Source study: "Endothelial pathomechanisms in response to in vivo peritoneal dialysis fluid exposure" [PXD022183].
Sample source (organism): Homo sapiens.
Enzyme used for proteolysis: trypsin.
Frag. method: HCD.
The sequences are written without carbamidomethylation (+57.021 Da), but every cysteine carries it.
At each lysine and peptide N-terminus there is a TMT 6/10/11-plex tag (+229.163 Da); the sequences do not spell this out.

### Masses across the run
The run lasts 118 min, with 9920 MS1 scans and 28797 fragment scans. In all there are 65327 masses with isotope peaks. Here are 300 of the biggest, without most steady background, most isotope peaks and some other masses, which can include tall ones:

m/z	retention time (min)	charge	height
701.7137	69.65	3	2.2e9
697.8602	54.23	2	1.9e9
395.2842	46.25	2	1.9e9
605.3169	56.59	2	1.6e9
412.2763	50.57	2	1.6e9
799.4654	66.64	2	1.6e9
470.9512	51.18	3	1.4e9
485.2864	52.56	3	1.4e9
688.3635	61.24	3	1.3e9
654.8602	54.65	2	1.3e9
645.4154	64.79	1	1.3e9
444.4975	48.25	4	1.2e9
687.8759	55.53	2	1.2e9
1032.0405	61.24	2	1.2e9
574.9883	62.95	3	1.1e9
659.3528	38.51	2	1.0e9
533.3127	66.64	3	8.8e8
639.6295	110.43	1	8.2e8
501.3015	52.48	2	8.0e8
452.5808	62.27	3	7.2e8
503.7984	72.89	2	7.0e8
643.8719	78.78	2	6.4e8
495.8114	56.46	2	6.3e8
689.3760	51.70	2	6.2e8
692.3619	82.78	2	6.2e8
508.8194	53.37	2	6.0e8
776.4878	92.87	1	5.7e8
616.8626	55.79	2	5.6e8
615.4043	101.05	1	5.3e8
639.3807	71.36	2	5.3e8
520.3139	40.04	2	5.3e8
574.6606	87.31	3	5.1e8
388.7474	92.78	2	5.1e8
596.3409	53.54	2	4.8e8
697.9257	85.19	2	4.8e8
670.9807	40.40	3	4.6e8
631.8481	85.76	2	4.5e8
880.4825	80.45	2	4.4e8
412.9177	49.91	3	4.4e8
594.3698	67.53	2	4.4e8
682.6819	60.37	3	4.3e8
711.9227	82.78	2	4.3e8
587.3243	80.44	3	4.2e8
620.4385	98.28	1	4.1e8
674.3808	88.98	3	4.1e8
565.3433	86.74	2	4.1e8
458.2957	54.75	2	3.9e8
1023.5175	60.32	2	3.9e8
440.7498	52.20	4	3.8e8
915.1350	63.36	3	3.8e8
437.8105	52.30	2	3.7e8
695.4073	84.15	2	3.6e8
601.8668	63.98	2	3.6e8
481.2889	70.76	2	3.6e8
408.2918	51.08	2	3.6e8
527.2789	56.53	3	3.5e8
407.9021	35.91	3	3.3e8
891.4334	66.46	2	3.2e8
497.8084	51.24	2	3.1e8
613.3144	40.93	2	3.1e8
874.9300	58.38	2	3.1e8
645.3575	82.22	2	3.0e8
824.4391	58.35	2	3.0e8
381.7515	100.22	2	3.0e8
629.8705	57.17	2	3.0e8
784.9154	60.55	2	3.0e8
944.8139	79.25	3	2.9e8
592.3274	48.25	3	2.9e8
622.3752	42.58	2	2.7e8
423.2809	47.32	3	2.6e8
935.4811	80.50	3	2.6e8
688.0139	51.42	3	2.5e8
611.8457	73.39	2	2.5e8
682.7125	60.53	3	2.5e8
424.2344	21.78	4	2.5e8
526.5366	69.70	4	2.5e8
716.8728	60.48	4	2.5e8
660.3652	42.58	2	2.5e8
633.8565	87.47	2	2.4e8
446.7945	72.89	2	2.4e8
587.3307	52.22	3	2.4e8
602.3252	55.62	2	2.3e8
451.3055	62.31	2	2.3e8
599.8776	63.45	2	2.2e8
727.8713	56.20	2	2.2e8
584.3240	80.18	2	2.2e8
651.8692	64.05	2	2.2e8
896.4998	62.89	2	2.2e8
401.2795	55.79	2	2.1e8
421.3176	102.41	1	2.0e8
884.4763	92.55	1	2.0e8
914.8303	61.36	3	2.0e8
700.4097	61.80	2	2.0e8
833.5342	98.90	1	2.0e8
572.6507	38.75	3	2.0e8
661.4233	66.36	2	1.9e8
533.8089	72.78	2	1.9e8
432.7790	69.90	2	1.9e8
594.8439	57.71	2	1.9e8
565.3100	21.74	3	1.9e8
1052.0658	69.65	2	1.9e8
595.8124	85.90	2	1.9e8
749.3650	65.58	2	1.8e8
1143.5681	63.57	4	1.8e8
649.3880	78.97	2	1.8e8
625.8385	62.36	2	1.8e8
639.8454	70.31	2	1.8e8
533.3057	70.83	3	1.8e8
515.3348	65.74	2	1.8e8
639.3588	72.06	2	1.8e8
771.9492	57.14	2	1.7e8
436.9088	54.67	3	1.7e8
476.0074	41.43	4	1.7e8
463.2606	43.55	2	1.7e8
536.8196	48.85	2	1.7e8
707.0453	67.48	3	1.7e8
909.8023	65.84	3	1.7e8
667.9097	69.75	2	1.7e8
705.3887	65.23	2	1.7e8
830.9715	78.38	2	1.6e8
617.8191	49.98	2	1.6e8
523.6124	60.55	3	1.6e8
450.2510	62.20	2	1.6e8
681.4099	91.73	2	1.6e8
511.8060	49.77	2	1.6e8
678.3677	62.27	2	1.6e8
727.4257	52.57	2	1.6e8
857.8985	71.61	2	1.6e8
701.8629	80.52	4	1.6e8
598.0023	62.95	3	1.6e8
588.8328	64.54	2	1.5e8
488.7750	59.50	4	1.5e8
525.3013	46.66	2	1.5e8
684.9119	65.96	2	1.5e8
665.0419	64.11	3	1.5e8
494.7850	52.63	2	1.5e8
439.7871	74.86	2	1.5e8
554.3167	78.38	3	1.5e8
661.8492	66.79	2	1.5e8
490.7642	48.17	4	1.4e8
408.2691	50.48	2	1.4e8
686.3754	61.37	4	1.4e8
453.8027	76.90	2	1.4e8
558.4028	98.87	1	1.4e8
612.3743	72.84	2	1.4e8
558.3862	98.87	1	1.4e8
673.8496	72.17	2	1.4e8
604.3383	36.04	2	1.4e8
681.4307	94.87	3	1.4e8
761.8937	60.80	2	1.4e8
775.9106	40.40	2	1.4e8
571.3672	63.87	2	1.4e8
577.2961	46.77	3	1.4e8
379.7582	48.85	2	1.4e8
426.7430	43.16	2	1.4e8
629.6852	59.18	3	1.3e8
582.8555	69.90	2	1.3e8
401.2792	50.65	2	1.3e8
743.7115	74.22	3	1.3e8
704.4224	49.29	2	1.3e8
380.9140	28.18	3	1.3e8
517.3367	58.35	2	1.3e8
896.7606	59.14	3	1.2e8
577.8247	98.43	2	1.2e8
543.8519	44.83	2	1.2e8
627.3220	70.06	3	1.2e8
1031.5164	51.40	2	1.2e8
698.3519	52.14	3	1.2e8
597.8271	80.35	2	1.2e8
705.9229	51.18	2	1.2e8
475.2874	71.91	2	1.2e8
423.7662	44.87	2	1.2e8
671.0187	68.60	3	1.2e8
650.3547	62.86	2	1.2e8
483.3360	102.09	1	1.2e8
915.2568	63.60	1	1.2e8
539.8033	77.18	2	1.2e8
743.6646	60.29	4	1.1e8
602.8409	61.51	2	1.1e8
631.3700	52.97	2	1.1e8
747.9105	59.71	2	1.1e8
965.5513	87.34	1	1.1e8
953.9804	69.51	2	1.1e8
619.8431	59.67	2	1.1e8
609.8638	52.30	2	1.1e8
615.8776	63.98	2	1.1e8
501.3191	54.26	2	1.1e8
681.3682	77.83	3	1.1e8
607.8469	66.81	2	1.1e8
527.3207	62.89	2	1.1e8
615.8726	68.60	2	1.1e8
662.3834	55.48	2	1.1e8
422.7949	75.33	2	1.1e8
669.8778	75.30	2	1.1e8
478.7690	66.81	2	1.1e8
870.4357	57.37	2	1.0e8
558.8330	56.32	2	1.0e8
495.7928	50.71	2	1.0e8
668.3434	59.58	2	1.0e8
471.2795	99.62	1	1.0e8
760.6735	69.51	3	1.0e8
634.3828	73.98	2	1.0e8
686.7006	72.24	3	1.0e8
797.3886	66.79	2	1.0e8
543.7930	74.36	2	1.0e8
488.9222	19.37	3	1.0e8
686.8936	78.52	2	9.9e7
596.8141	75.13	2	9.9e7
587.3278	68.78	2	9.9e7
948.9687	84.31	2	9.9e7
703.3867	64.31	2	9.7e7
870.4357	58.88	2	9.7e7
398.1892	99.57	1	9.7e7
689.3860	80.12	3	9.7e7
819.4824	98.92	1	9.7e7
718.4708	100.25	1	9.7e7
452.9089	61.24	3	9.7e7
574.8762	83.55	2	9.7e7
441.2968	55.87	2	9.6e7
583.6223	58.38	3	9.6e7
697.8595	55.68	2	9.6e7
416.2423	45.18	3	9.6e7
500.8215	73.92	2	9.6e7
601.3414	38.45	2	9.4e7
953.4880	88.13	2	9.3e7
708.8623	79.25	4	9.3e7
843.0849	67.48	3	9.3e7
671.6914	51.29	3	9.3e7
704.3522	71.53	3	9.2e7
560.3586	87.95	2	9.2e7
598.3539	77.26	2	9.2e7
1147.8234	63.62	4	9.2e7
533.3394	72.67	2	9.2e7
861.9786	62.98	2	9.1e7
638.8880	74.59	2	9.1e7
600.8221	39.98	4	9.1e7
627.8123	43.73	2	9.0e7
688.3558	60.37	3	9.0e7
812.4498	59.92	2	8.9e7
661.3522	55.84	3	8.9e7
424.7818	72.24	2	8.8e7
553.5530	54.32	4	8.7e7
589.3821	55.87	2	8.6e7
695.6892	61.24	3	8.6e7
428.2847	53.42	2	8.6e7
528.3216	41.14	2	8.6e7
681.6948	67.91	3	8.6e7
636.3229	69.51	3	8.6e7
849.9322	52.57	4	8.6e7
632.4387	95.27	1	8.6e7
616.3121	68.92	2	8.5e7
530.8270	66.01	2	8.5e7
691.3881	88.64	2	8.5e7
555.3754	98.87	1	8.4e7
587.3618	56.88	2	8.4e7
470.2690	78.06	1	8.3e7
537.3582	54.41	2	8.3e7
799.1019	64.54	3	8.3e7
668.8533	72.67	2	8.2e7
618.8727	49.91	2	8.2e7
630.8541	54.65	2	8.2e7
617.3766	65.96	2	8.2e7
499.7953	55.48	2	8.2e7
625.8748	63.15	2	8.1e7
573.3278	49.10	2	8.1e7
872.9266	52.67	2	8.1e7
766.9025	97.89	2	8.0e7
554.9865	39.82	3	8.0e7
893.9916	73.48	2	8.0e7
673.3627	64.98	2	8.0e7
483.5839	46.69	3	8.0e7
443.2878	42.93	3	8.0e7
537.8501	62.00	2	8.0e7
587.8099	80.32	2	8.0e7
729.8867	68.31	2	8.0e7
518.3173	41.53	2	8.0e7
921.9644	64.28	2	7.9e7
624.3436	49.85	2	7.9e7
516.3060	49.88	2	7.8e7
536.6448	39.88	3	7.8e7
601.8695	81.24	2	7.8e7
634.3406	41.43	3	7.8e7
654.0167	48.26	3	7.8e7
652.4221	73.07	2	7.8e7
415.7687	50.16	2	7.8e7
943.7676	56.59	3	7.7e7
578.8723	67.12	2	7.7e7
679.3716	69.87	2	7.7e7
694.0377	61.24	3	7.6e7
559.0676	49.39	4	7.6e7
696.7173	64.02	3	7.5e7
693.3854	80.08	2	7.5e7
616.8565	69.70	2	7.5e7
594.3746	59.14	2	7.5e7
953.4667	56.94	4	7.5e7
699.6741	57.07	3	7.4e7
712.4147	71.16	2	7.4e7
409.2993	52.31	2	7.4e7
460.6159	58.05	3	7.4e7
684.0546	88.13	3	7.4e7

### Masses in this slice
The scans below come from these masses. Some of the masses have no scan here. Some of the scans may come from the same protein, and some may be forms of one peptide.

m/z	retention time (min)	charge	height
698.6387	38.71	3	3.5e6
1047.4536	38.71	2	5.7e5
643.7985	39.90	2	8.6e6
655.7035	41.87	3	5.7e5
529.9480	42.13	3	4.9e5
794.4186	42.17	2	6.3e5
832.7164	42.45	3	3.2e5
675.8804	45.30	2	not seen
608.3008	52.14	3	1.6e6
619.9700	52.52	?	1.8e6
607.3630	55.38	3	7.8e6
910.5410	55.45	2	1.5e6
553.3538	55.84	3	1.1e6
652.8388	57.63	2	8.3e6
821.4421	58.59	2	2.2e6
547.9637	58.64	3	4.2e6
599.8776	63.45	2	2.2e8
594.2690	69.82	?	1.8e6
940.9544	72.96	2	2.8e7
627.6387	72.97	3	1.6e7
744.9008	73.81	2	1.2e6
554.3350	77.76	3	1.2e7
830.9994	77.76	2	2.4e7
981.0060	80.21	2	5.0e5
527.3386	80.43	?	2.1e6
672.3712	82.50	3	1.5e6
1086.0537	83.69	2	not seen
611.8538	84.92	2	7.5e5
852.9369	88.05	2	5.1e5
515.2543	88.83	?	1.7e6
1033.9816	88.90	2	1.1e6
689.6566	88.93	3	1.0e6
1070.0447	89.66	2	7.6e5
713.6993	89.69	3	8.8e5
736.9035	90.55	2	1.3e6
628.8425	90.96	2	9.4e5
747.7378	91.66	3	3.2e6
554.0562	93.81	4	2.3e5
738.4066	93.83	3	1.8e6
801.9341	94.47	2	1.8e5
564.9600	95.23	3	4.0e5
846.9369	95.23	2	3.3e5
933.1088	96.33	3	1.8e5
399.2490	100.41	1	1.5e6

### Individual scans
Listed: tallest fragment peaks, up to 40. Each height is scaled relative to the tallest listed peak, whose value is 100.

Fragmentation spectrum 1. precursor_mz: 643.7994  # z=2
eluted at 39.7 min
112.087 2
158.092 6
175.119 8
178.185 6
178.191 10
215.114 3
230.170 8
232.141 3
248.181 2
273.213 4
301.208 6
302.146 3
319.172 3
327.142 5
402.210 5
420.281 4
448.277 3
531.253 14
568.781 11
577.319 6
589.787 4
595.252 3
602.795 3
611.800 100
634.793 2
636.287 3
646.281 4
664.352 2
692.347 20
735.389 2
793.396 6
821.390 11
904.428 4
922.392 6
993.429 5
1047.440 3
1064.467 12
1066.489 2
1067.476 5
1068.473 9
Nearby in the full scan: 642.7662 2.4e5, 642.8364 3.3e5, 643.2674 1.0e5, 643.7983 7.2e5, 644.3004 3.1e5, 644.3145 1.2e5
Fragment matches: 175.12 y1 +R, 232.14 y2 +G, 319.17 y3 +S, 595.25 y5 +EM[Oxidation], 301.21 b1 +A, 448.28 b2 +F, 577.32 b3 +E, 692.35 b4 +D, 821.39 b5 +E, 158.09 y1-NH3, 215.11 y2-NH3, 302.15 y3-NH3, 402.21 y4-CH4SO, 531.25 y5-CH4SO, 646.28 y6-CH4SO, 922.39 y8-CH4SO, 904.43 b6-CH4SO, 273.21 a1, 420.28 a2, 664.35 a4, 793.40 a5, 611.80 precursor-CH4SO²⁺, 634.79 precursor-H2O²⁺, 112.09 imm R-NH3, 230.17 whole tag
Leading candidate: AFEDEM[Oxidation]SGR, 99%
Protein: Spectrin beta chain, non-erythrocytic 1 (SPTBN1, Q01082)

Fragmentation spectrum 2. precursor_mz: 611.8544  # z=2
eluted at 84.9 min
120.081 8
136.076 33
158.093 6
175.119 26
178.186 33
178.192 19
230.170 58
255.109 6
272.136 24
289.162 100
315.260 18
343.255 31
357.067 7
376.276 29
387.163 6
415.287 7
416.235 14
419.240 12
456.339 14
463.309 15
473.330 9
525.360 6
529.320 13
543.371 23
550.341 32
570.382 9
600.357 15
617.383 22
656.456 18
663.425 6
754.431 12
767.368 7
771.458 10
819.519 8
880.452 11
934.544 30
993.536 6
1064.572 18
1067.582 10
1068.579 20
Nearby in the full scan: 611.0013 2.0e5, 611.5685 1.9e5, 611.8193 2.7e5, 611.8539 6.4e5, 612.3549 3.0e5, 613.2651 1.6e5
Fragment matches: 175.12 y1 +R, 289.16 y2 +N, 767.37 y6, 880.45 y7 +L, 343.26 b1 +L, 456.34 b2 +L, 543.37 b3 +S, 656.46 b4 +L, 819.52 b5 +Y, 934.54 b6 +D, 158.09 y1-NH3, 272.14 y2-NH3, 387.16 y3-NH3, 525.36 b3-H2O, 315.26 a1, 136.08 imm Y, 230.17 whole tag
Leading candidate: LLSLYDNR, 99%
Protein: Slit homolog 3 protein (SLIT3, O75094)

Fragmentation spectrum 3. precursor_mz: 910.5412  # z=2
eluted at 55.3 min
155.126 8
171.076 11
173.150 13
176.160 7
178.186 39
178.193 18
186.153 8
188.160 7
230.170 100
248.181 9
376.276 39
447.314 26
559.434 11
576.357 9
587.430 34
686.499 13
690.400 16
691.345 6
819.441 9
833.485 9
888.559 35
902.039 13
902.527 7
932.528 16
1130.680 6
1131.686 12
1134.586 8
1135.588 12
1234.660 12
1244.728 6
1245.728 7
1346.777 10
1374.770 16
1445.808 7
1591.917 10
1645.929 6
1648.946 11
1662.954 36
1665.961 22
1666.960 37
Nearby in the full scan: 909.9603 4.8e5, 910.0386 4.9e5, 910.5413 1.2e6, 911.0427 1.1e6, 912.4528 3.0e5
Fragment matches: 376.28 y1 +K, 447.31 y2 +A, 576.36 y3 +E, 690.40 y4 +N, 819.44 y5 +E, 932.53 y6 +L, 1134.59 y8 +SD, 587.43 b1 +K, 686.50 b2 +V, 888.56 b4 +SD, 1130.68 b6 +LE, 1244.73 b7 +N, 559.43 a1, 230.17 whole tag, 1245.73 b7 iso1
Leading candidate: KVSDLENEAK, 99%
Protein: Laminin subunit gamma-1 (LAMC1, P11047)

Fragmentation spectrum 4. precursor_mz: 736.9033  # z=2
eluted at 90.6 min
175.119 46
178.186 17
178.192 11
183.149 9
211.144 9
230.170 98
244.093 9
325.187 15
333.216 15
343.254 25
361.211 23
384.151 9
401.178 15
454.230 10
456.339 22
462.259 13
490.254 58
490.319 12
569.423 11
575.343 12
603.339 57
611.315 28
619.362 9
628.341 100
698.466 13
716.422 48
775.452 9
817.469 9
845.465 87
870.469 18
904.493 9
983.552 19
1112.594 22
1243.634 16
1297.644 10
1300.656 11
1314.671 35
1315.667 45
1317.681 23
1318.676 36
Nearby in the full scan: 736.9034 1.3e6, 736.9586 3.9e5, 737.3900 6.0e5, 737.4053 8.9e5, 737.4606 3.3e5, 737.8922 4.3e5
Fragment matches: 175.12 y1 +R, 628.34 y5, 870.47 y7 +LE, 983.55 y8 +L, 1112.59 y9 +E, 361.21 b1 +M, 490.25 b2 +E, 603.34 b3 +L, 716.42 b4 +L, 845.47 b5 +E, 401.18 y3-NH3, 611.32 y5-NH3, 333.22 a1, 462.26 a2, 575.34 a3, 817.47 a5, 183.15 int PL-CO, 211.14 int PL, 244.09 int NE, 325.19 int PLN, 454.23 int EPLN, 230.17 whole tag
Leading candidate: MELLEPLNER, 99%
Protein: Spectrin beta chain, non-erythrocytic 1 (SPTBN1, Q01082)

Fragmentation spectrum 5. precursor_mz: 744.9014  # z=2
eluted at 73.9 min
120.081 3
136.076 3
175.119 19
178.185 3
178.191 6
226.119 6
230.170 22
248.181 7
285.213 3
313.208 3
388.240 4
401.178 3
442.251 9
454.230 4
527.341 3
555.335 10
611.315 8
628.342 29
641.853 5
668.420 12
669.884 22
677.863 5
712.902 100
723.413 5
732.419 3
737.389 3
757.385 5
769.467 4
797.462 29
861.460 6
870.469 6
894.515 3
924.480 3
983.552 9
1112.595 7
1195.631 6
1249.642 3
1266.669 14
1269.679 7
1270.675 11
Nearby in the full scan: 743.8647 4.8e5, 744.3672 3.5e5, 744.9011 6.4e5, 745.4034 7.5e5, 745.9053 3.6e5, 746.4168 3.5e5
Against scan 4, the neutral mass is about 16.00 Da heavier. Shared peaks include that scan's y1, y5, y7, y8 and y9. Moved by the same mass: that scan's b4 to 732.42, b5 to 861.46.
Fragment matches: 175.12 y1 +R, 628.34 y5, 757.39 y6 +E, 870.47 y7 +L, 983.55 y8 +L, 1112.60 y9 +E, 732.42 b4, 861.46 b5 +E, 401.18 y3-NH3, 611.32 y5-NH3, 442.25 b2-CH4SO, 555.34 b3-CH4SO, 668.42 b4-CH4SO, 797.46 b5-CH4SO, 894.52 b6-CH4SO, 712.90 precursor-CH4SO²⁺, 454.23 int EPLN, 230.17 whole tag
Leading candidate: M[Oxidation]ELLEPLNER, 99%
Protein: Spectrin beta chain, non-erythrocytic 1 (SPTBN1, Q01082)

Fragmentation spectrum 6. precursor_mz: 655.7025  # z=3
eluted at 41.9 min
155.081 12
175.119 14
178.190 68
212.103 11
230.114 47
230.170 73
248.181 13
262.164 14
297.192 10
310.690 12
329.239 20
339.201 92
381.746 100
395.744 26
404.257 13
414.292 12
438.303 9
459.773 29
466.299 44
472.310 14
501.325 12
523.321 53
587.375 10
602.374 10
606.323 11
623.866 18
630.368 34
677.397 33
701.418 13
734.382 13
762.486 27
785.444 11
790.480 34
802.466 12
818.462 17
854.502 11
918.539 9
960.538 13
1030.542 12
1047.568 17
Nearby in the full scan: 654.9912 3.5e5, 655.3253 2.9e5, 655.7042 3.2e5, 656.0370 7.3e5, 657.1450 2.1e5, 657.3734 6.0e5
Fragment matches: 230.11 y2 +PN, 587.38 y3 +K, 701.42 y4 +N, 802.47 y5 +T, 960.54 y7 +GT, 1047.57 y8 +S, 329.24 b1 +V, 466.30 b2 +H, 523.32 b3 +G, 262.16 b3²⁺, 310.69 b4²⁺ +P, 677.40 b5 +G, 339.20 b5²⁺, 790.48 b6 +I, 395.74 b6²⁺, 918.54 b7 +Q, 459.77 b7²⁺, 212.10 y2-H2O, 785.44 y5-NH3, 1030.54 y8-NH3, 438.30 a2, 762.49 a6, 155.08 int GP, 472.31 int NK, 230.17 whole tag
Leading candidate: VHGPGIQSGTTNKPN, 99%
Protein: Filamin-A (FLNA, P21333)

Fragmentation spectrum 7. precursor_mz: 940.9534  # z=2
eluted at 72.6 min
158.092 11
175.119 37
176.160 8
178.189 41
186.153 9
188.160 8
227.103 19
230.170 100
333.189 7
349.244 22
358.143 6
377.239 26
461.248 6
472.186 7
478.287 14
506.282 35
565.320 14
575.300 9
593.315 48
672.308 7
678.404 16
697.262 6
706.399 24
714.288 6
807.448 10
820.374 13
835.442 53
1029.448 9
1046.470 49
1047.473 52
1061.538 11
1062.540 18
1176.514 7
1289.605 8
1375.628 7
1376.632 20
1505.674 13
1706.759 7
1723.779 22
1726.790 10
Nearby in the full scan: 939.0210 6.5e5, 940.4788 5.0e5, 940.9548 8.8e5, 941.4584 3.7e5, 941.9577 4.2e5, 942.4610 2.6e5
Fragment matches: 175.12 y1 +R, 333.19 y3 +AS, 461.25 y4 +Q, 820.37 y7 +MNN, 1046.47 y9 +PE, 1375.63 y12 +SLE, 377.24 b1 +F, 506.28 b2 +E, 593.32 b3 +S, 706.40 b4 +L, 835.44 b5 +E, 1061.54 b7 +PE, 158.09 y1-NH3, 672.31 y6-NH3, 1029.45 y9-NH3, 1289.61 b9-NH3, 349.24 a1, 478.29 a2, 565.32 a3, 678.40 a4, 807.45 a5, 227.10 int EP, 358.14 int PEM, 472.19 int PEMN, 714.29 int PEMNNQ, 230.17 whole tag, 1047.47 y9 iso1
Leading candidate: FESLEPEMNNQASR, 99%
Protein: Spectrin beta chain, non-erythrocytic 1 (SPTBN1, Q01082)

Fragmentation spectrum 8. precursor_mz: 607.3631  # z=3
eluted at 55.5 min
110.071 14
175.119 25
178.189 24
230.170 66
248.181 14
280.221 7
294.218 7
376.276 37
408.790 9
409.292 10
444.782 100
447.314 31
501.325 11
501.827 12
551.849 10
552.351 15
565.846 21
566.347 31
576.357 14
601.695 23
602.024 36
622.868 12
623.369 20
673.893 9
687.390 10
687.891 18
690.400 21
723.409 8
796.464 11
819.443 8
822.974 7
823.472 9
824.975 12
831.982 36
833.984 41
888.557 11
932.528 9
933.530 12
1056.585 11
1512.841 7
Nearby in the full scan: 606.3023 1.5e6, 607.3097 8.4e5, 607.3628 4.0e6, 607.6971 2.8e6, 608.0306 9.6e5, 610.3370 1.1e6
The same neutral mass as scan 3, at another charge and at about the same time. The peaks in common include that scan's b4, y1, y2, y3, y4, y5 and y6.
Fragment matches: 376.28 y1 +K, 447.31 y2 +A, 576.36 y3 +E, 690.40 y4 +N, 819.44 y5 +E, 932.53 y6 +L, 294.22 b1²⁺ +K, 888.56 b4 +VSD, 444.78 b4²⁺, 501.33 b5²⁺ +L, 565.85 b6²⁺ +E, 622.87 b7²⁺ +N, 687.39 b8²⁺ +E, 601.70 precursor-NH3³⁺, 230.17 whole tag, 501.83 b5²⁺ iso1, 602.02 precursor-NH3³⁺ iso1
Leading candidate: KVSDLENEAK, 99%
Protein: Laminin subunit gamma-1 (LAMC1, P11047)

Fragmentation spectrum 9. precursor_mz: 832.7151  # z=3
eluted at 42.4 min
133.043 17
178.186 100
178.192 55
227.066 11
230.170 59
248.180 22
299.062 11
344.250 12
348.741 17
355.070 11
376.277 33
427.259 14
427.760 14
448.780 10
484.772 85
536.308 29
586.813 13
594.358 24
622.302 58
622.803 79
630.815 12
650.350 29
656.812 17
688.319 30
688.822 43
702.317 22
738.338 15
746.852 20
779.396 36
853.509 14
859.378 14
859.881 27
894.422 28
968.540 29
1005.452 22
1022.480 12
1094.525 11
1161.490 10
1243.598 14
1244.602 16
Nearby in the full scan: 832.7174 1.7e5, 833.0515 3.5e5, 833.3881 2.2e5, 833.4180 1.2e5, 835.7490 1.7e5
Fragment matches: 376.28 y1 +K, 536.31 y2 +C, 650.35 y3 +N, 779.40 y4 +E, 894.42 y5 +D, 1022.48 y6 +Q, 853.51 b6, 427.26 b6²⁺, 968.54 b7 +D, 484.77 b7²⁺, 1243.60 b9 +CD, 622.30 b9²⁺, 702.32 b10²⁺ +C, 859.38 b13²⁺ +AQD, 1005.45 y6-NH3, 594.36 b4-NH3, 133.04 imm C(cam), 230.17 whole tag, 427.76 b6²⁺ iso1, 622.80 b9²⁺ iso1, 859.88 b13²⁺ iso1, 1244.60 b9 iso1
Leading candidate: RGPALEDCDCAQDENCK, 99%
Protein: Growth arrest-specific protein 1 (GAS1, P54826)

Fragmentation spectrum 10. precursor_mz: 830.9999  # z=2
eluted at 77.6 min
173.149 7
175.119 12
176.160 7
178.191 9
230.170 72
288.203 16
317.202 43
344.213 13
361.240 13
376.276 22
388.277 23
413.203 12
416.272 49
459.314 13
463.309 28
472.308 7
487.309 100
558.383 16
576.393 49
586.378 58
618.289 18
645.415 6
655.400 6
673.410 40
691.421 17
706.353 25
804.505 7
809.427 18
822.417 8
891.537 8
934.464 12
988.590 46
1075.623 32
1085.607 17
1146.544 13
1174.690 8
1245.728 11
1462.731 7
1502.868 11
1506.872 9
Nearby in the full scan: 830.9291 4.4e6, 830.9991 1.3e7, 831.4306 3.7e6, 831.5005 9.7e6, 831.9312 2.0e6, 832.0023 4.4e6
Fragment matches: 376.28 y1 +K, 463.31 y2 +S, 576.39 y3 +L, 691.42 y4 +D, 804.51 y5 +L, 891.54 y6 +S, 988.59 y7 +P, 1075.62 y8 +S, 1174.69 y9 +V, 1245.73 y10 +A, 317.20 b1 +S, 416.27 b2 +V, 487.31 b3 +A, 586.38 b4 +V, 673.41 b5 +S, 1085.61 b9, 558.38 y3-H2O, 655.40 b5-H2O, 388.28 a2, 459.31 a3, 645.42 a5, 413.20 int PSLD, 230.17 whole tag
Leading candidate: SVAVSPSLDLSK, 99%
Protein: Filamin-A (FLNA, P21333)

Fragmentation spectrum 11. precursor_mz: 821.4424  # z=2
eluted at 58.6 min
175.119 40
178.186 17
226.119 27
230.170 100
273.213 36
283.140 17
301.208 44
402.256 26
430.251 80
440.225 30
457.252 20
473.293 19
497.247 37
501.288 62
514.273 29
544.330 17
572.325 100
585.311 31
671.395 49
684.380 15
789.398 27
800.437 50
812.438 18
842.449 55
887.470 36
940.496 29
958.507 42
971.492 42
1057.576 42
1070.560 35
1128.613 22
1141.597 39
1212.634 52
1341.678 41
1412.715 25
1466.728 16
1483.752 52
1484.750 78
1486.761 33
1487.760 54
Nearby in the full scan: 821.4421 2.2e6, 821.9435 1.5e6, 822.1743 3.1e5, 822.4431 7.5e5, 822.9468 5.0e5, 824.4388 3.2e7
Fragment matches: 175.12 y1 +R, 457.25 y4 +PQG, 514.27 y5 +G, 585.31 y6 +A, 684.38 y7 +V, 842.45 y9 +SA, 971.49 y10 +E, 1070.56 y11 +V, 1141.60 y12 +A, 1212.63 y13 +A, 1341.68 y14 +E, 301.21 b1 +A, 430.25 b2 +E, 501.29 b3 +A, 572.33 b4 +A, 671.40 b5 +V, 800.44 b6 +E, 887.47 b7 +S, 958.51 b8 +A, 1057.58 b9 +V, 1128.61 b10 +A, 440.23 y4-NH3, 497.25 y5-NH3, 940.50 b8-H2O, 273.21 a1, 402.26 a2, 473.29 a3, 544.33 a4, 812.44 precursor-H2O²⁺, 226.12 int PQ, 283.14 int GPQ, 230.17 whole tag
Leading candidate: AEAAVESAVAGPQGR, 99%
Protein: Sedoheptulokinase (SHPK, Q9UHJ6)

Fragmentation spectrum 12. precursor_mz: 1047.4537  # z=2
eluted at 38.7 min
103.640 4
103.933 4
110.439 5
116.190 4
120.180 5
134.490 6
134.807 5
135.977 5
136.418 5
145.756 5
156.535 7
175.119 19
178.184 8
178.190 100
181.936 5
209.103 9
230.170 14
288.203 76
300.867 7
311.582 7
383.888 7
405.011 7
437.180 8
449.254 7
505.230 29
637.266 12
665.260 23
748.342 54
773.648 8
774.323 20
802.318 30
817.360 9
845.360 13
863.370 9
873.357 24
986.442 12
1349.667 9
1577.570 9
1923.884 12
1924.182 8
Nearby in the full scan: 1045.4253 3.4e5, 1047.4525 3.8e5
Fragment matches: 175.12 y1 +R, 288.20 y2 +I, 748.34 y6, 863.37 y7 +N[Deamidated], 505.23 b2 +CD, 665.26 b3 +C, 802.32 b4 +H, 873.36 b5 +A, 986.44 b6 +L, 845.36 y7-H2O, 637.27 a3, 774.32 a4, 209.10 int HA, 230.17 whole tag
Leading candidate: CDCHALGSTN[Deamidated]GQCDIR, 90%
Protein: Laminin subunit gamma-1 (LAMC1, P11047)

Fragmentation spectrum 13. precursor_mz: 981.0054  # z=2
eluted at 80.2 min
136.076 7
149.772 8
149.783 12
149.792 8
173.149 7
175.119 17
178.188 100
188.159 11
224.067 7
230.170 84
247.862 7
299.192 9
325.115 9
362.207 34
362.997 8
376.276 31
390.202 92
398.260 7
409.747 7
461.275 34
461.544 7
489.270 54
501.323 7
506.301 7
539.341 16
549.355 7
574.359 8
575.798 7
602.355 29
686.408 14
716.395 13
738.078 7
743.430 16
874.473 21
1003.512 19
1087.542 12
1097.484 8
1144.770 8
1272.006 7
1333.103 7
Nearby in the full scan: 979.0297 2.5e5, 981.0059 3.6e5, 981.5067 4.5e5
Fragment matches: 376.28 y1 +K, 539.34 y2 +Y, 686.41 y3 +F, 743.43 y4 +G, 874.47 y5 +M, 1003.51 y6 +E, 390.20 b1 +C, 489.27 b2 +V, 602.36 b3 +I, 716.40 b4 +N, 1087.54 b7 +NQE, 362.21 a1, 461.28 a2, 574.36 a3, 136.08 imm Y, 230.17 whole tag
Leading candidate: CVINNQEMGFYK, 99%
Protein: Spectrin beta chain, non-erythrocytic 1 (SPTBN1, Q01082)

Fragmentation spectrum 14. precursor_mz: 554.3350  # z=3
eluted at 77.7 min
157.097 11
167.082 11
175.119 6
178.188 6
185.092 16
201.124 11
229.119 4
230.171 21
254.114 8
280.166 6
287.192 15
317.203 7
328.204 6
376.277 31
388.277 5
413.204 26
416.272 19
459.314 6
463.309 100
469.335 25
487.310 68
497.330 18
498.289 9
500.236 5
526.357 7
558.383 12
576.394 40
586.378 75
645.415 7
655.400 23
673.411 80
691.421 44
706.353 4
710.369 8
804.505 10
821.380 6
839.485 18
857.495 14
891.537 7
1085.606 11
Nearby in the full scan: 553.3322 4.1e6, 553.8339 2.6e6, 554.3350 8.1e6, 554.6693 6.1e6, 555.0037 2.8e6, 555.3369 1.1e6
Same neutral mass as scan 10, in a different charge state and at about the same time. Recurring here: scan 10's b5, b9, y1, y2, y3, y4, y5 and y6.
Fragment matches: 376.28 y1 +K, 463.31 y2 +S, 576.39 y3 +L, 691.42 y4 +D, 804.51 y5 +L, 891.54 y6 +S, 317.20 b1 +S, 416.27 b2 +V, 487.31 b3 +A, 586.38 b4 +V, 673.41 b5 +S, 857.50 b7 +PS, 1085.61 b9 +LD, 558.38 y3-H2O, 655.40 b5-H2O, 839.49 b7-H2O, 388.28 a2, 459.31 a3, 645.42 a5, 157.10 int SP-CO, 167.08 int SP-H2O, 185.09 int SP, 201.12 int SL, 229.12 int LD, 413.20 int PSLD, 230.17 whole tag
Leading candidate: SVAVSPSLDLSK, 99%
Protein: Filamin-A (FLNA, P21333)

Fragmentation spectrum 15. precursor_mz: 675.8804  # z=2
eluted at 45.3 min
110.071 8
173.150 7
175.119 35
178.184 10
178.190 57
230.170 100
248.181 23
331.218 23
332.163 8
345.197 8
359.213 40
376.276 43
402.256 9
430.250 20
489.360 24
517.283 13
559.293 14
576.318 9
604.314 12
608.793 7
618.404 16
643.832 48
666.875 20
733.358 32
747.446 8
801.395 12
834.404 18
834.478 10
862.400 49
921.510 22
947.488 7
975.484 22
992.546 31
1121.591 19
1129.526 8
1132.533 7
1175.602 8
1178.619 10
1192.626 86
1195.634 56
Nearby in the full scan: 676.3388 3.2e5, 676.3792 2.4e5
Fragment matches: 376.28 y1 +K, 489.36 y2 +L, 618.40 y3 +E, 747.45 y4 +E, 834.48 y5 +S, 921.51 y6 +S, 992.55 y7 +A, 359.21 b1 +E, 430.25 b2 +A, 517.28 b3 +S, 604.31 b4 +S, 733.36 b5 +E, 862.40 b6 +E, 975.48 b7 +L, 331.22 a1, 402.26 a2, 576.32 a4, 834.40 a6, 947.49 a7, 666.88 precursor-H2O²⁺, 230.17 whole tag
Leading candidate: EASSEELK, 99%
Protein: DnaJ homolog subfamily C member 11 (DNAJC11, Q9NVH1)

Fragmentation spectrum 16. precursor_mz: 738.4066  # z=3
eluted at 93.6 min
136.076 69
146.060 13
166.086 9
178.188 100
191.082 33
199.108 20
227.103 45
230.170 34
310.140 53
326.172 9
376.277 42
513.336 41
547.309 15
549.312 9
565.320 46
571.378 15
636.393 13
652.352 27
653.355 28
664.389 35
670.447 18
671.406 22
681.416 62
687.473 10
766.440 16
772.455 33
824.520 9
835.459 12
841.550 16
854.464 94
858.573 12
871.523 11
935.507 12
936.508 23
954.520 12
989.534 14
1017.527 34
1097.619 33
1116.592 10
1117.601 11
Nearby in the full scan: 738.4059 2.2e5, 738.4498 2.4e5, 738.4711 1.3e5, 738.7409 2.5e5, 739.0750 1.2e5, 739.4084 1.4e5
Fragment matches: 376.28 y1 +K, 513.34 y2 +H, 671.41 y4 +GT, 772.46 y5 +T, 871.52 y6 +V, 1097.62 y8 +PE, 549.31 y8²⁺, 565.32 b3 +TFS, 664.39 b4 +V, 854.46 b5 +W[Trp->Kynurenin], 1017.53 b6 +Y, 1116.59 b7 +V, 547.31 b3-H2O, 636.39 a4, 989.53 a6, 199.11 int PE-CO, 227.10 int PE, 326.17 int VPE, 136.08 imm Y, 230.17 whole tag, 1117.60 b7 iso1
Leading candidate: TFSVW[Trp->Kynurenin]YVPEVTGTHK, 90%
Protein: Filamin-A (FLNA, P21333)

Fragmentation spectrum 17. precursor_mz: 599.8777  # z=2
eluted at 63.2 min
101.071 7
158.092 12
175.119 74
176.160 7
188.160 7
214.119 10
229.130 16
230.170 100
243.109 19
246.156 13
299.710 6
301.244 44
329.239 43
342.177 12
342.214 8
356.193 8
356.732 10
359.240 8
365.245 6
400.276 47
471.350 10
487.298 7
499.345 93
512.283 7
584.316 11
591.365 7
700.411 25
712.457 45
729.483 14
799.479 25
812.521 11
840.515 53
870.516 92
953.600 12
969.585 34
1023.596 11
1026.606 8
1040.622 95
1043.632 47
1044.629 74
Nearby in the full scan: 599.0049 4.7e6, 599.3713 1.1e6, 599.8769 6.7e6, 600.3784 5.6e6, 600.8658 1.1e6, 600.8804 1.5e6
Fragment matches: 175.12 y1 +R, 246.16 y2 +A, 359.24 y3 +I, 487.30 y4 +Q, 700.41 y6 +VN, 799.48 y7 +V, 870.52 y8 +A, 329.24 b1 +V, 400.28 b2 +A, 499.35 b3 +V, 712.46 b5 +VN, 840.52 b6 +Q, 953.60 b7 +I, 158.09 y1-NH3, 229.13 y2-NH3, 342.21 y3-NH3, 584.32 y5-NH3, 301.24 a1, 471.35 a3, 812.52 a6, 591.37 precursor-NH3²⁺, 214.12 int VN, 243.11 int NQ, 342.18 int VNQ, 356.19 int NQI, 101.07 imm Q, 230.17 whole tag
Leading candidate: VAVVNQIAR, 99%
Protein: Spectrin beta chain, non-erythrocytic 1 (SPTBN1, Q01082)

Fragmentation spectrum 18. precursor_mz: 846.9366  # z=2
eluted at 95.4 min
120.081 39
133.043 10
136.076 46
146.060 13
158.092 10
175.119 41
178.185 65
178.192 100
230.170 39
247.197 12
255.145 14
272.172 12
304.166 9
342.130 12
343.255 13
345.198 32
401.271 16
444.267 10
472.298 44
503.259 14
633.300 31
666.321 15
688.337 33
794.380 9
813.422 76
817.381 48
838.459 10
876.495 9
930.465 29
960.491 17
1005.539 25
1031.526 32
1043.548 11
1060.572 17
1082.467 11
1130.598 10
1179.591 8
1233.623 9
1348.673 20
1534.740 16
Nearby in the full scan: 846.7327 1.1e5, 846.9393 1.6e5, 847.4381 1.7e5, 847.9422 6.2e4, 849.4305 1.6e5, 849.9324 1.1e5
Fragment matches: 175.12 y1 +R, 304.17 y2 +E, 876.50 y7, 1005.54 y8 +E, 1348.67 y11 +VED, 345.20 b1 +D, 444.27 b2 +V, 688.34 b4 +ED, 817.38 b5 +E, 930.47 b6 +I, 1043.55 b7 +L, 1233.62 b8 +W[Trp->Kynurenin], 158.09 y1-NH3, 633.30 y5-NH3, 230.17 whole tag
Leading candidate: DVEDEILW[Trp->Kynurenin]VGER, 90%
Protein: Spectrin beta chain, non-erythrocytic 1 (SPTBN1, Q01082)

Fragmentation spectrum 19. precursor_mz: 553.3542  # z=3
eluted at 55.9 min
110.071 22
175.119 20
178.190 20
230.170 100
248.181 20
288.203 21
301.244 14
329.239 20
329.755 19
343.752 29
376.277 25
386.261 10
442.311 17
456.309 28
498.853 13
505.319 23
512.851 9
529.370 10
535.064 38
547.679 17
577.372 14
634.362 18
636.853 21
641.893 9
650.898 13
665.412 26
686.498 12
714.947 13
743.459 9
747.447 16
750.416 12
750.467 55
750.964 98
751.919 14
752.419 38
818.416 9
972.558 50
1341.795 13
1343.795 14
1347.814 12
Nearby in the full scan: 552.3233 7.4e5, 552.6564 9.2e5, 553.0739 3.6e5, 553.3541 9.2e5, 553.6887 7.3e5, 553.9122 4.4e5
Fragment matches: 376.28 y1 +K, 505.32 y2 +E, 634.36 y3 +E, 747.45 y4 +L, 972.56 y6 +PQ, 665.41 y7²⁺ +K, 329.24 b1 +V, 686.50 b2 +K, 343.75 b2²⁺, 456.31 b4²⁺ +PQ, 512.85 b5²⁺ +L, 577.37 b6²⁺ +E, 641.89 b7²⁺ +E, 301.24 a1, 547.68 precursor-NH3³⁺, 230.17 whole tag
Leading candidate: VKPQLEEK, 99%
Protein: Cystatin-A (CSTA, P01040)

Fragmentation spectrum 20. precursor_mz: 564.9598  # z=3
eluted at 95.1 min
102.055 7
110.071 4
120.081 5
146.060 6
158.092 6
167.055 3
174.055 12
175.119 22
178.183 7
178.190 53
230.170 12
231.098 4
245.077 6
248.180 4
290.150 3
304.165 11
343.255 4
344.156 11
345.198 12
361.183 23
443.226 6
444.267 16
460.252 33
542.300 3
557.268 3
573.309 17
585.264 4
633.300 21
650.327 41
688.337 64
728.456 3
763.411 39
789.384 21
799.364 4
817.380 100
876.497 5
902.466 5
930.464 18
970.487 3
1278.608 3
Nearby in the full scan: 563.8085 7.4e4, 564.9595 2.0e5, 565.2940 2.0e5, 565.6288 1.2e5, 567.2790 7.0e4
Same neutral mass as scan 18, in a different charge state and at about the same time. Recurring here: that scan's b1, b2, b4, b5, b6, y1, y2 and y7.
Fragment matches: 175.12 y1 +R, 304.17 y2 +E, 361.18 y3 +G, 460.25 y4 +V, 650.33 y5 +W[Trp->Kynurenin], 763.41 y6 +L, 876.50 y7 +I, 345.20 b1 +D, 444.27 b2 +V, 573.31 b3 +E, 688.34 b4 +D, 817.38 b5 +E, 930.46 b6 +I, 158.09 y1-NH3, 344.16 y3-NH3, 443.23 y4-NH3, 633.30 y5-NH3, 799.36 b5-H2O, 789.38 a5, 902.47 a6, 245.08 int ED, 290.15 int W[Trp->Kynurenin]V, 102.06 imm E, 230.17 whole tag
Leading candidate: DVEDEILW[Trp->Kynurenin]VGER, 90%
Protein: Spectrin beta chain, non-erythrocytic 1 (SPTBN1, Q01082)

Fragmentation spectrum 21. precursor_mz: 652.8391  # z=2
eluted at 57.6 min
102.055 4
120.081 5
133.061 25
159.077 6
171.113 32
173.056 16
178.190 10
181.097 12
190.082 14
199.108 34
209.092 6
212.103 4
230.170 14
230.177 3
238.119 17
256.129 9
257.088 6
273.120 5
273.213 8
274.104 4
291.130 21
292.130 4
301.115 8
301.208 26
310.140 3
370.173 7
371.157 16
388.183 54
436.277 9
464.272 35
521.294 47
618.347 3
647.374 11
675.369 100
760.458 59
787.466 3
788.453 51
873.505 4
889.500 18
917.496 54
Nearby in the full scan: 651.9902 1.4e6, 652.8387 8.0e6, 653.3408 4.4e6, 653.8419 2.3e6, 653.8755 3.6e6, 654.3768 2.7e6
Fragment matches: 133.06 y1 +N, 190.08 y2 +G, 291.13 y3 +T, 388.18 y4 +P, 301.21 b1 +A, 464.27 b2 +Y, 521.29 b3 +G, 618.35 b4 +P, 675.37 b5 +G, 788.45 b6 +I, 917.50 b7 +E, 173.06 y2-NH3, 273.12 y3-H2O, 274.10 y3-NH3, 370.17 y4-H2O, 371.16 y4-NH3, 273.21 a1, 436.28 a2, 647.37 a5, 760.46 a6, 889.50 a7, 159.08 int TG, 171.11 int GI, 181.10 int PT-H2O, 199.11 int PT, 212.10 int GPG, 238.12 int PTG-H2O, 256.13 int PTG, 102.06 imm E, 230.17 whole tag
Leading candidate: AYGPGIEPTGN, 99%
Protein: Filamin-A (FLNA, P21333)

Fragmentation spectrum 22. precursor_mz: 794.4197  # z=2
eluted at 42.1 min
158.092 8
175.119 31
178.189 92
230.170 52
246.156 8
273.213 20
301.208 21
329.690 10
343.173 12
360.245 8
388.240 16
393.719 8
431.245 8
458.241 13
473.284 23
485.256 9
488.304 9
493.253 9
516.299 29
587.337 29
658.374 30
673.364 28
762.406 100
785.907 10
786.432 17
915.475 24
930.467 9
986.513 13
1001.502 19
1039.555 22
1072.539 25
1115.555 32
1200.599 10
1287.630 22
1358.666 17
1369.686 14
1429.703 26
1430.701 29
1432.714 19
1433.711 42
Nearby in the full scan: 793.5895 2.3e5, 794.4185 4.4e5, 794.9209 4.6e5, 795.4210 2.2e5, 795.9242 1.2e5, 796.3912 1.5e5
Fragment matches: 175.12 y1 +R, 246.16 y2 +A, 473.28 y4 +IN, 673.36 y6 +AE, 930.47 y8 +QE, 1001.50 y9 +A, 1072.54 y10 +A, 1200.60 y11 +Q, 1287.63 y12 +S, 301.21 b1 +A, 388.24 b2 +S, 516.30 b3 +Q, 587.34 b4 +A, 658.37 b5 +A, 786.43 b6 +Q, 915.48 b7 +E, 986.51 b8 +A, 1115.56 b9 +E, 158.09 y1-NH3, 343.17 y3-NH3, 273.21 a1, 360.25 a2, 488.30 a3, 785.91 precursor-NH3²⁺, 230.17 whole tag
Leading candidate: ASQAAQEAEINAR, 99%
Protein: Laminin subunit gamma-1 (LAMC1, P11047)

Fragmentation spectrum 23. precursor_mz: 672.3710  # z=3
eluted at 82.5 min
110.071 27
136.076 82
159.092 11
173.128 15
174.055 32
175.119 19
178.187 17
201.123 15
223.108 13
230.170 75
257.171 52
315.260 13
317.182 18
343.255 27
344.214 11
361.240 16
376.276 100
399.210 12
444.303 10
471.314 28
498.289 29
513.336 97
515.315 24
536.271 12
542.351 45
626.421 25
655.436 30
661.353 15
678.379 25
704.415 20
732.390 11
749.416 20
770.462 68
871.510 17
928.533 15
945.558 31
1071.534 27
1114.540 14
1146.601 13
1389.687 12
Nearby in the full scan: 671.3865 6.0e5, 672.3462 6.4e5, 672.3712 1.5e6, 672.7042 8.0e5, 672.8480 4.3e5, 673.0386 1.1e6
Fragment matches: 376.28 y1 +K, 513.34 y2 +H, 257.17 y2²⁺, 626.42 y3 +L, 343.26 b1 +L, 471.31 b2 +Q, 542.35 b3 +A, 655.44 b4 +L, 770.46 b5 +D, 871.51 b6 +T, 928.53 b7 +G, 1146.60 b8 +W[Dioxidation], 1389.69 b10 +NE, 315.26 a1, 110.07 imm H, 159.09 imm W, 230.17 whole tag
Leading candidate: LQALDTGW[Dioxidation]NELHK, 90%
Protein: Spectrin beta chain, non-erythrocytic 1 (SPTBN1, Q01082)

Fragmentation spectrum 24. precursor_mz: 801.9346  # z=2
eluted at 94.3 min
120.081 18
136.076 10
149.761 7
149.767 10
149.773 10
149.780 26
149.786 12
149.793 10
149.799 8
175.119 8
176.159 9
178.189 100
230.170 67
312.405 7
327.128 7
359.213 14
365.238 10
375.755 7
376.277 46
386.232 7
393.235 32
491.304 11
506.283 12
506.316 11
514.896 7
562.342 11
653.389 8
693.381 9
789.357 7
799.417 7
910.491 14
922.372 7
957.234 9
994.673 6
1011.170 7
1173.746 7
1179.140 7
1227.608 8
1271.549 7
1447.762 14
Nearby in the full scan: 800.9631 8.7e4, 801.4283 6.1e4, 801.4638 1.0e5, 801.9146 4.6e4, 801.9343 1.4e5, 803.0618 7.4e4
Fragment matches: 376.28 y1 +K, 491.30 y2 +D, 562.34 y3 +A, 693.38 y4 +M, 393.24 b1 +Y, 506.32 b2 +I, 653.39 b3 +F, 910.49 b5 +QE, 365.24 a1, 120.08 imm F, 136.08 imm Y, 230.17 whole tag
Leading candidate: YIFQEMADK, 99%
Protein: Coatomer subunit epsilon (COPE, O14579)

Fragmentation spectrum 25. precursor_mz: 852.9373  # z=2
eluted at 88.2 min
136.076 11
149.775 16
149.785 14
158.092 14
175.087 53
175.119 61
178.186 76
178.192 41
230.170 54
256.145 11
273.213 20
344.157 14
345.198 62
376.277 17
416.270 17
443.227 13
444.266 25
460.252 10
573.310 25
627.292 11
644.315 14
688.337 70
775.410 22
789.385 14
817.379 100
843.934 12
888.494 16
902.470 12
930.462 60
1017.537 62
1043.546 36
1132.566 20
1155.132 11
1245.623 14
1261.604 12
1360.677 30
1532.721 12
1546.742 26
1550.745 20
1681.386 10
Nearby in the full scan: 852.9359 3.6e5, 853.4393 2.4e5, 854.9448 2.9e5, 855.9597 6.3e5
Against scan 18, this peptide measures about 12.00 Da heavier. Recurring here: that scan's b1, b2, b4, b5, b6, b7 and y1. Shifted by that mass: scan 18's b8 to 1245.62, y7 to 888.49, y8 to 1017.54, y11 to 1360.68.
Fragment matches: 175.12 y1 +R, 460.25 y4 +VGE, 775.41 y6 +LW[Oxidation], 888.49 y7 +I, 1017.54 y8 +E, 1132.57 y9 +D, 1261.60 y10 +E, 1360.68 y11 +V, 345.20 b1 +D, 444.27 b2 +V, 573.31 b3 +E, 688.34 b4 +D, 817.38 b5 +E, 930.46 b6 +I, 1043.55 b7 +L, 1245.62 b8 +W[Oxidation], 158.09 y1-NH3, 344.16 y3-NH3, 443.23 y4-NH3, 644.32 y5-H2O, 416.27 a2, 789.39 a5, 902.47 a6, 843.93 precursor-H2O²⁺, 230.17 whole tag
Leading candidate: DVEDEILW[Oxidation]VGER, 90%
Protein: Spectrin beta chain, non-erythrocytic 1 (SPTBN1, Q01082)

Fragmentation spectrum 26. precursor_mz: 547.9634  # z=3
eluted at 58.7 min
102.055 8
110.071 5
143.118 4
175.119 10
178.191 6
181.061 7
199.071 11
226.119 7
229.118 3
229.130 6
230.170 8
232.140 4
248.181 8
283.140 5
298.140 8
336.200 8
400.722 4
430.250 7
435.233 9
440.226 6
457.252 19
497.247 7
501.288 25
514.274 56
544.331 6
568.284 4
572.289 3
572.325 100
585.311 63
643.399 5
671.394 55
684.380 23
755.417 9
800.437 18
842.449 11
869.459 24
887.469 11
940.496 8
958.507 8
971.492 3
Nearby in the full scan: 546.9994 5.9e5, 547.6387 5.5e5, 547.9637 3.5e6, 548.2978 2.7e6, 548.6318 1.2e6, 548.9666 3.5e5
Same neutral mass as scan 11, at another charge and at about the same time. Shared peaks include that scan's b8, y1, y4, y5, y6, y7, y9 and y10.
Fragment matches: 175.12 y1 +R, 232.14 y2 +G, 457.25 y4 +PQ, 229.13 y4²⁺, 514.27 y5 +G, 585.31 y6 +A, 684.38 y7 +V, 755.42 y8 +A, 842.45 y9 +S, 971.49 y10 +E, 430.25 b2 +AE, 501.29 b3 +A, 572.33 b4 +A, 671.39 b5 +V, 800.44 b6 +E, 887.47 b7 +S, 958.51 b8 +A, 440.23 y4-NH3, 497.25 y5-NH3, 568.28 y6-NH3, 869.46 b7-H2O, 940.50 b8-H2O, 544.33 a4, 643.40 a5, 226.12 int PQ, 229.12 int VE, 283.14 int GPQ, 102.06 imm E, 230.17 whole tag
Leading candidate: AEAAVESAVAGPQGR, 99%
Protein: Sedoheptulokinase (SHPK, Q9UHJ6)

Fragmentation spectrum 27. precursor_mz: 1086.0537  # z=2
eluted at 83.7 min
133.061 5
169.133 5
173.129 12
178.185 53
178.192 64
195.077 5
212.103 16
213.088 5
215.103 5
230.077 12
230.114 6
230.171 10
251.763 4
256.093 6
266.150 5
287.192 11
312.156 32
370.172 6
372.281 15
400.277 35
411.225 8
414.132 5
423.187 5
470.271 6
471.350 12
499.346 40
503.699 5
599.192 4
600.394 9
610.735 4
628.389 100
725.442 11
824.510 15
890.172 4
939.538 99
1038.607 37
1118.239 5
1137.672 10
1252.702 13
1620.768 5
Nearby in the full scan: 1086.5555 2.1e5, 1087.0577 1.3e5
Fragment matches: 133.06 y1 +N, 287.19 b1 +G, 400.28 b2 +L, 499.35 b3 +V, 628.39 b4 +E, 725.44 b5 +P, 824.51 b6 +V, 939.54 b7 +D, 1038.61 b8 +V, 1137.67 b9 +V, 1252.70 b10 +D, 215.10 y2-NH3, 372.28 a2, 471.35 a3, 600.39 a4, 212.10 int TQ-H2O, 230.08 int DN, 230.11 int TQ, 312.16 int PVD, 411.23 int PVDV, 230.17 whole tag
Leading candidate: GLVEPVDVVDNADGTQTVN, 99%
Protein: Filamin-A (FLNA, P21333)

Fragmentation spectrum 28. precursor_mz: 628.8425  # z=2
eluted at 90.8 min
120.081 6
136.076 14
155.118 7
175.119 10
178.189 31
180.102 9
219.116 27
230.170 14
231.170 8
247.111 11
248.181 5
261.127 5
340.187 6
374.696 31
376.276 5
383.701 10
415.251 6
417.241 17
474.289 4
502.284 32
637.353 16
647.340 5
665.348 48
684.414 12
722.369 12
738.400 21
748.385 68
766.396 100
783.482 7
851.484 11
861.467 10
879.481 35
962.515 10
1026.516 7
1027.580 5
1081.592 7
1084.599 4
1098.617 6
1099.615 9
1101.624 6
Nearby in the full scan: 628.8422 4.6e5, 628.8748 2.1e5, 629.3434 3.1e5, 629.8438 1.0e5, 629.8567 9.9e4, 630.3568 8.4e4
Fragment matches: 231.17 y2 +VL, 415.25 b3 +GAG, 502.28 b4 +S, 665.35 b5 +Y, 766.40 b6 +T, 879.48 b7 +I, 1026.52 b8 +M[Oxidation], 647.34 b5-H2O, 748.39 b6-H2O, 861.47 b7-H2O, 962.52 b8-CH4SO, 474.29 a4, 637.35 a5, 738.40 a6, 851.48 a7, 219.12 int M[Oxidation]V-CO, 247.11 int M[Oxidation]V, 261.13 int IM[Oxidation], 136.08 imm Y, 230.17 whole tag
Leading candidate: GAGSYTIM[Oxidation]VL, 99%
Protein: Filamin-A (FLNA, P21333)

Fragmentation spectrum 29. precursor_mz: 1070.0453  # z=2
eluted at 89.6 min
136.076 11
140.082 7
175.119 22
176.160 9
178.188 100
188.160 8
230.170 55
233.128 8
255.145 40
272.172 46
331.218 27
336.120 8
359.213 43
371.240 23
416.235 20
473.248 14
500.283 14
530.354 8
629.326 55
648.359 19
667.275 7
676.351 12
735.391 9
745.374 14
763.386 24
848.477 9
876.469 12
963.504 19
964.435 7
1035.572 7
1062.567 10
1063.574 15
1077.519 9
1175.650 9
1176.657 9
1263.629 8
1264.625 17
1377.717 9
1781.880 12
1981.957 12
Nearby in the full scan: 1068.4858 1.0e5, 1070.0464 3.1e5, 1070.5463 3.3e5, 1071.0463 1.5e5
Fragment matches: 175.12 y1 +R, 272.17 y2 +P, 371.24 y3 +V, 500.28 y4 +E, 629.33 y5 +E, 964.44 y8 +YGD, 1077.52 y9 +L, 1263.63 y11 +SV, 359.21 b1 +E, 416.24 b2 +G, 676.35 b4 +PY, 763.39 b5 +S, 876.47 b6 +I, 963.50 b7 +S, 1062.57 b8 +V, 1175.65 b9 +L, 255.15 y2-NH3, 745.37 b5-H2O, 1377.72 b11-H2O, 331.22 a1, 648.36 a4, 735.39 a5, 848.48 a6, 336.12 int YGD, 136.08 imm Y, 230.17 whole tag, 1176.66 b9 iso1
Leading candidate: EGPYSISVLYGDEEVPR, 99%
Protein: Filamin-A (FLNA, P21333)

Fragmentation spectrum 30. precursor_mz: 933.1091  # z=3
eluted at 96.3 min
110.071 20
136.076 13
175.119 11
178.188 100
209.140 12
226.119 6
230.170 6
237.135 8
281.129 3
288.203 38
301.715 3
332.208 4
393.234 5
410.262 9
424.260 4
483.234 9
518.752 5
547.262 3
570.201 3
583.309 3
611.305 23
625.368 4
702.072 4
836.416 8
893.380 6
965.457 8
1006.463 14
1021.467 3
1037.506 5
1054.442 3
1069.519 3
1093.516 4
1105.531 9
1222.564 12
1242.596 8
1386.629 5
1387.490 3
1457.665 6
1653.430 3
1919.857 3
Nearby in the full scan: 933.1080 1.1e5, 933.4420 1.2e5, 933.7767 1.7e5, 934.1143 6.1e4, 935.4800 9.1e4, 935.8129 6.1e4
Fragment matches: 175.12 y1 +R, 288.20 y2 +I, 893.38 y7, 1006.46 y8 +L, 1105.53 y9 +V, 1242.60 y10 +H, 393.23 b1 +Y, 611.31 b2 +W[Dioxidation], 836.42 b4 +PQ, 965.46 b5 +E, 1093.52 b7 +AG, 1222.56 b8 +E, 583.31 a2, 209.14 int VH-CO, 226.12 int PQ, 237.14 int VH, 110.07 imm H, 136.08 imm Y, 230.17 whole tag
Leading candidate: YW[Dioxidation]PQEAGEYAVHVLCNSEDIR, 90%
Protein: Filamin-A (FLNA, P21333)

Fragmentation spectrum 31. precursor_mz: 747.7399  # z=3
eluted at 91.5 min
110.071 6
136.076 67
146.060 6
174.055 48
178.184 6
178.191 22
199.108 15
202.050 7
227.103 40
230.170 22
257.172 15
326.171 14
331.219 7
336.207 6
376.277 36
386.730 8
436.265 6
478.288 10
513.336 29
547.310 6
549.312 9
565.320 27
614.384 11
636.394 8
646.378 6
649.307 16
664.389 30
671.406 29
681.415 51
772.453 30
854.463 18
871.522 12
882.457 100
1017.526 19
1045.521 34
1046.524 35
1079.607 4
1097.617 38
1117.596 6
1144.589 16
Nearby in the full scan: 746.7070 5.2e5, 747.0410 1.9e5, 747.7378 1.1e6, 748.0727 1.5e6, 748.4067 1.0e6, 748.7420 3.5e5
Against scan 16, the neutral mass is about 28.00 Da heavier. The peaks in common include that scan's b4, y1, y2, y4, y5, y6, y8 and y8²⁺. Moved by the same mass: that scan's b5 to 882.46, b6 to 1045.52, b7 to 1144.59.
Fragment matches: 376.28 y1 +K, 513.34 y2 +H, 257.17 y2²⁺, 614.38 y3 +T, 671.41 y4 +G, 336.21 y4²⁺, 772.45 y5 +T, 386.73 y5²⁺, 871.52 y6 +V, 436.27 y6²⁺, 1097.62 y8 +PE, 549.31 y8²⁺, 331.22 b1 +T, 478.29 b2 +F, 565.32 b3 +S, 664.39 b4 +V, 882.46 b5 +W[Dioxidation], 1045.52 b6 +Y, 1144.59 b7 +V, 1079.61 y8-H2O, 547.31 b3-H2O, 646.38 b4-H2O, 636.39 a4, 854.46 a5, 1017.53 a6, 199.11 int PE-CO, 227.10 int PE, 326.17 int VPE, 110.07 imm H, 136.08 imm Y, 230.17 whole tag, 1046.52 b6 iso1
Leading candidate: TFSVW[Dioxidation]YVPEVTGTHK, 90%
Protein: Filamin-A (FLNA, P21333)

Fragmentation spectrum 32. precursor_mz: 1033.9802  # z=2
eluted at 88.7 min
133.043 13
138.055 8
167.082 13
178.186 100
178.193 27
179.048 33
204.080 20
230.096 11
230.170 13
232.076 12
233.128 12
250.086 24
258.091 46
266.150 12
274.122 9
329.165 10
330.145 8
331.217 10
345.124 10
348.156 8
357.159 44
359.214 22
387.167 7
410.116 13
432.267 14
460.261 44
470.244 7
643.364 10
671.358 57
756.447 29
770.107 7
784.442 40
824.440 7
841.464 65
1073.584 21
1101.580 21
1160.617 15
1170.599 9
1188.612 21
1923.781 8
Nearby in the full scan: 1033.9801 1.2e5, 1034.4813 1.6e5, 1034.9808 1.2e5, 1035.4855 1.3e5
Fragment matches: 179.05 y1 +C, 250.09 y2 +A, 410.12 y3 +C, 359.21 b1 +E, 460.26 b2 +T, 671.36 b4 +PN, 784.44 b5 +L, 841.46 b6 +G, 1101.58 b8 +PY, 1188.61 b9 +S, 232.08 y2-H2O, 824.44 b6-NH3, 1170.60 b9-H2O, 331.22 a1, 432.27 a2, 643.36 a4, 756.45 a5, 1073.58 a8, 1160.62 a9, 230.10 int PC-CO, 258.09 int PC, 274.12 int LC, 330.15 int PYS-H2O, 345.12 int SPC, 348.16 int PYS, 357.16 int PCV, 470.24 int PCVL, 133.04 imm C(cam), 230.17 whole tag
Leading candidate: ETPNLGPYSPCVLCAC, 99%
Protein: Laminin subunit gamma-1 (LAMC1, P11047)

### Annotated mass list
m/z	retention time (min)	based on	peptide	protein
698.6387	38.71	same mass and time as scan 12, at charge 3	CDCHALGSTN[Deamidated]GQCDIR	LAMC1
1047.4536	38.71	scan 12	CDCHALGSTN[Deamidated]GQCDIR	LAMC1
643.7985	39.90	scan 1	AFEDEM[Oxidation]SGR	SPTBN1
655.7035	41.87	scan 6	VHGPGIQSGTTNKPN	FLNA
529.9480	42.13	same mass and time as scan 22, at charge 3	ASQAAQEAEINAR	LAMC1
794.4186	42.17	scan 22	ASQAAQEAEINAR	LAMC1
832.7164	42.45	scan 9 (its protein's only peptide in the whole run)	RGPALEDCDCAQDENCK	GAS1 (rests on one peptide)
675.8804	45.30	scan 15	EASSEELK	DNAJC11
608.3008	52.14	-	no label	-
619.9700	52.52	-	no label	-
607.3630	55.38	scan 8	KVSDLENEAK	LAMC1
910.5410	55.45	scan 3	KVSDLENEAK	LAMC1
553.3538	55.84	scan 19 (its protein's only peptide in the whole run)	VKPQLEEK	CSTA (rests on one peptide)
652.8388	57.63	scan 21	AYGPGIEPTGN	FLNA
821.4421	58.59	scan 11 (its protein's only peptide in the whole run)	AEAAVESAVAGPQGR	SHPK (rests on one peptide)
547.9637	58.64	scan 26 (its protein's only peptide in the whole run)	AEAAVESAVAGPQGR	SHPK (rests on one peptide)
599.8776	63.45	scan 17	VAVVNQIAR	SPTBN1
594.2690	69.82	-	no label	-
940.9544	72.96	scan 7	FESLEPEMNNQASR	SPTBN1
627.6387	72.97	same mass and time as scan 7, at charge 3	FESLEPEMNNQASR	SPTBN1
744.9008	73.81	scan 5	M[Oxidation]ELLEPLNER	SPTBN1
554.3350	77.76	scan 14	SVAVSPSLDLSK	FLNA
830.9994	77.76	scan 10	SVAVSPSLDLSK	FLNA
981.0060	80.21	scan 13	CVINNQEMGFYK	SPTBN1
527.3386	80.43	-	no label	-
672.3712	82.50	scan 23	LQALDTGW[Dioxidation]NELHK	SPTBN1
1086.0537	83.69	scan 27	GLVEPVDVVDNADGTQTVN	FLNA
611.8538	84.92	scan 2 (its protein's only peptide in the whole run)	LLSLYDNR	SLIT3 (rests on one peptide)
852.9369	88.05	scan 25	DVEDEILW[Oxidation]VGER	SPTBN1
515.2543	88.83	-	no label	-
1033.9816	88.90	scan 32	ETPNLGPYSPCVLCAC	LAMC1
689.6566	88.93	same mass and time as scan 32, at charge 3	ETPNLGPYSPCVLCAC	LAMC1
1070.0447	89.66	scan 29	EGPYSISVLYGDEEVPR	FLNA
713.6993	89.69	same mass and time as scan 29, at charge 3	EGPYSISVLYGDEEVPR	FLNA
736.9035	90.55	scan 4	MELLEPLNER	SPTBN1
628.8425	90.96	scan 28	GAGSYTIM[Oxidation]VL	FLNA
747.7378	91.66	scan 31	TFSVW[Dioxidation]YVPEVTGTHK	FLNA
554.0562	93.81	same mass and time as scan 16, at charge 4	TFSVW[Trp->Kynurenin]YVPEVTGTHK	FLNA
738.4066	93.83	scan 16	TFSVW[Trp->Kynurenin]YVPEVTGTHK	FLNA
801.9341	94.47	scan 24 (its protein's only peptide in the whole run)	YIFQEMADK	COPE (rests on one peptide)
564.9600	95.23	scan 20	DVEDEILW[Trp->Kynurenin]VGER	SPTBN1
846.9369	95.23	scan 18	DVEDEILW[Trp->Kynurenin]VGER	SPTBN1
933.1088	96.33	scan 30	YW[Dioxidation]PQEAGEYAVHVLCNSEDIR	FLNA
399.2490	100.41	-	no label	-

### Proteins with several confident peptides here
- Scans 1, 4, 5, 7, 13, 17, 18, 20, 23 and 25: 7 peptides of Spectrin beta chain, non-erythrocytic 1 (SPTBN1, Q01082). These scans cover residues 682-690, 891-913, 1144-1156, 1468-1477, 1493-1504 and 2227-2238 of its 2364 residues.
- Scans 3, 8, 12, 22 and 32: 4 peptides of Laminin subunit gamma-1 (LAMC1, P11047). These scans cover residues 711-726, 935-950, 1492-1504 and 1557-1566 of its 1609 residues.
- Scans 6, 10, 14, 16, 21, 27, 28, 29, 30 and 31: 8 peptides of Filamin-A (FLNA, P21333). These scans cover residues 286-296, 341-355, 635-655, 842-851, 962-973, 1360-1374, 1492-1510 and 1516-1532 of its 2647 residues.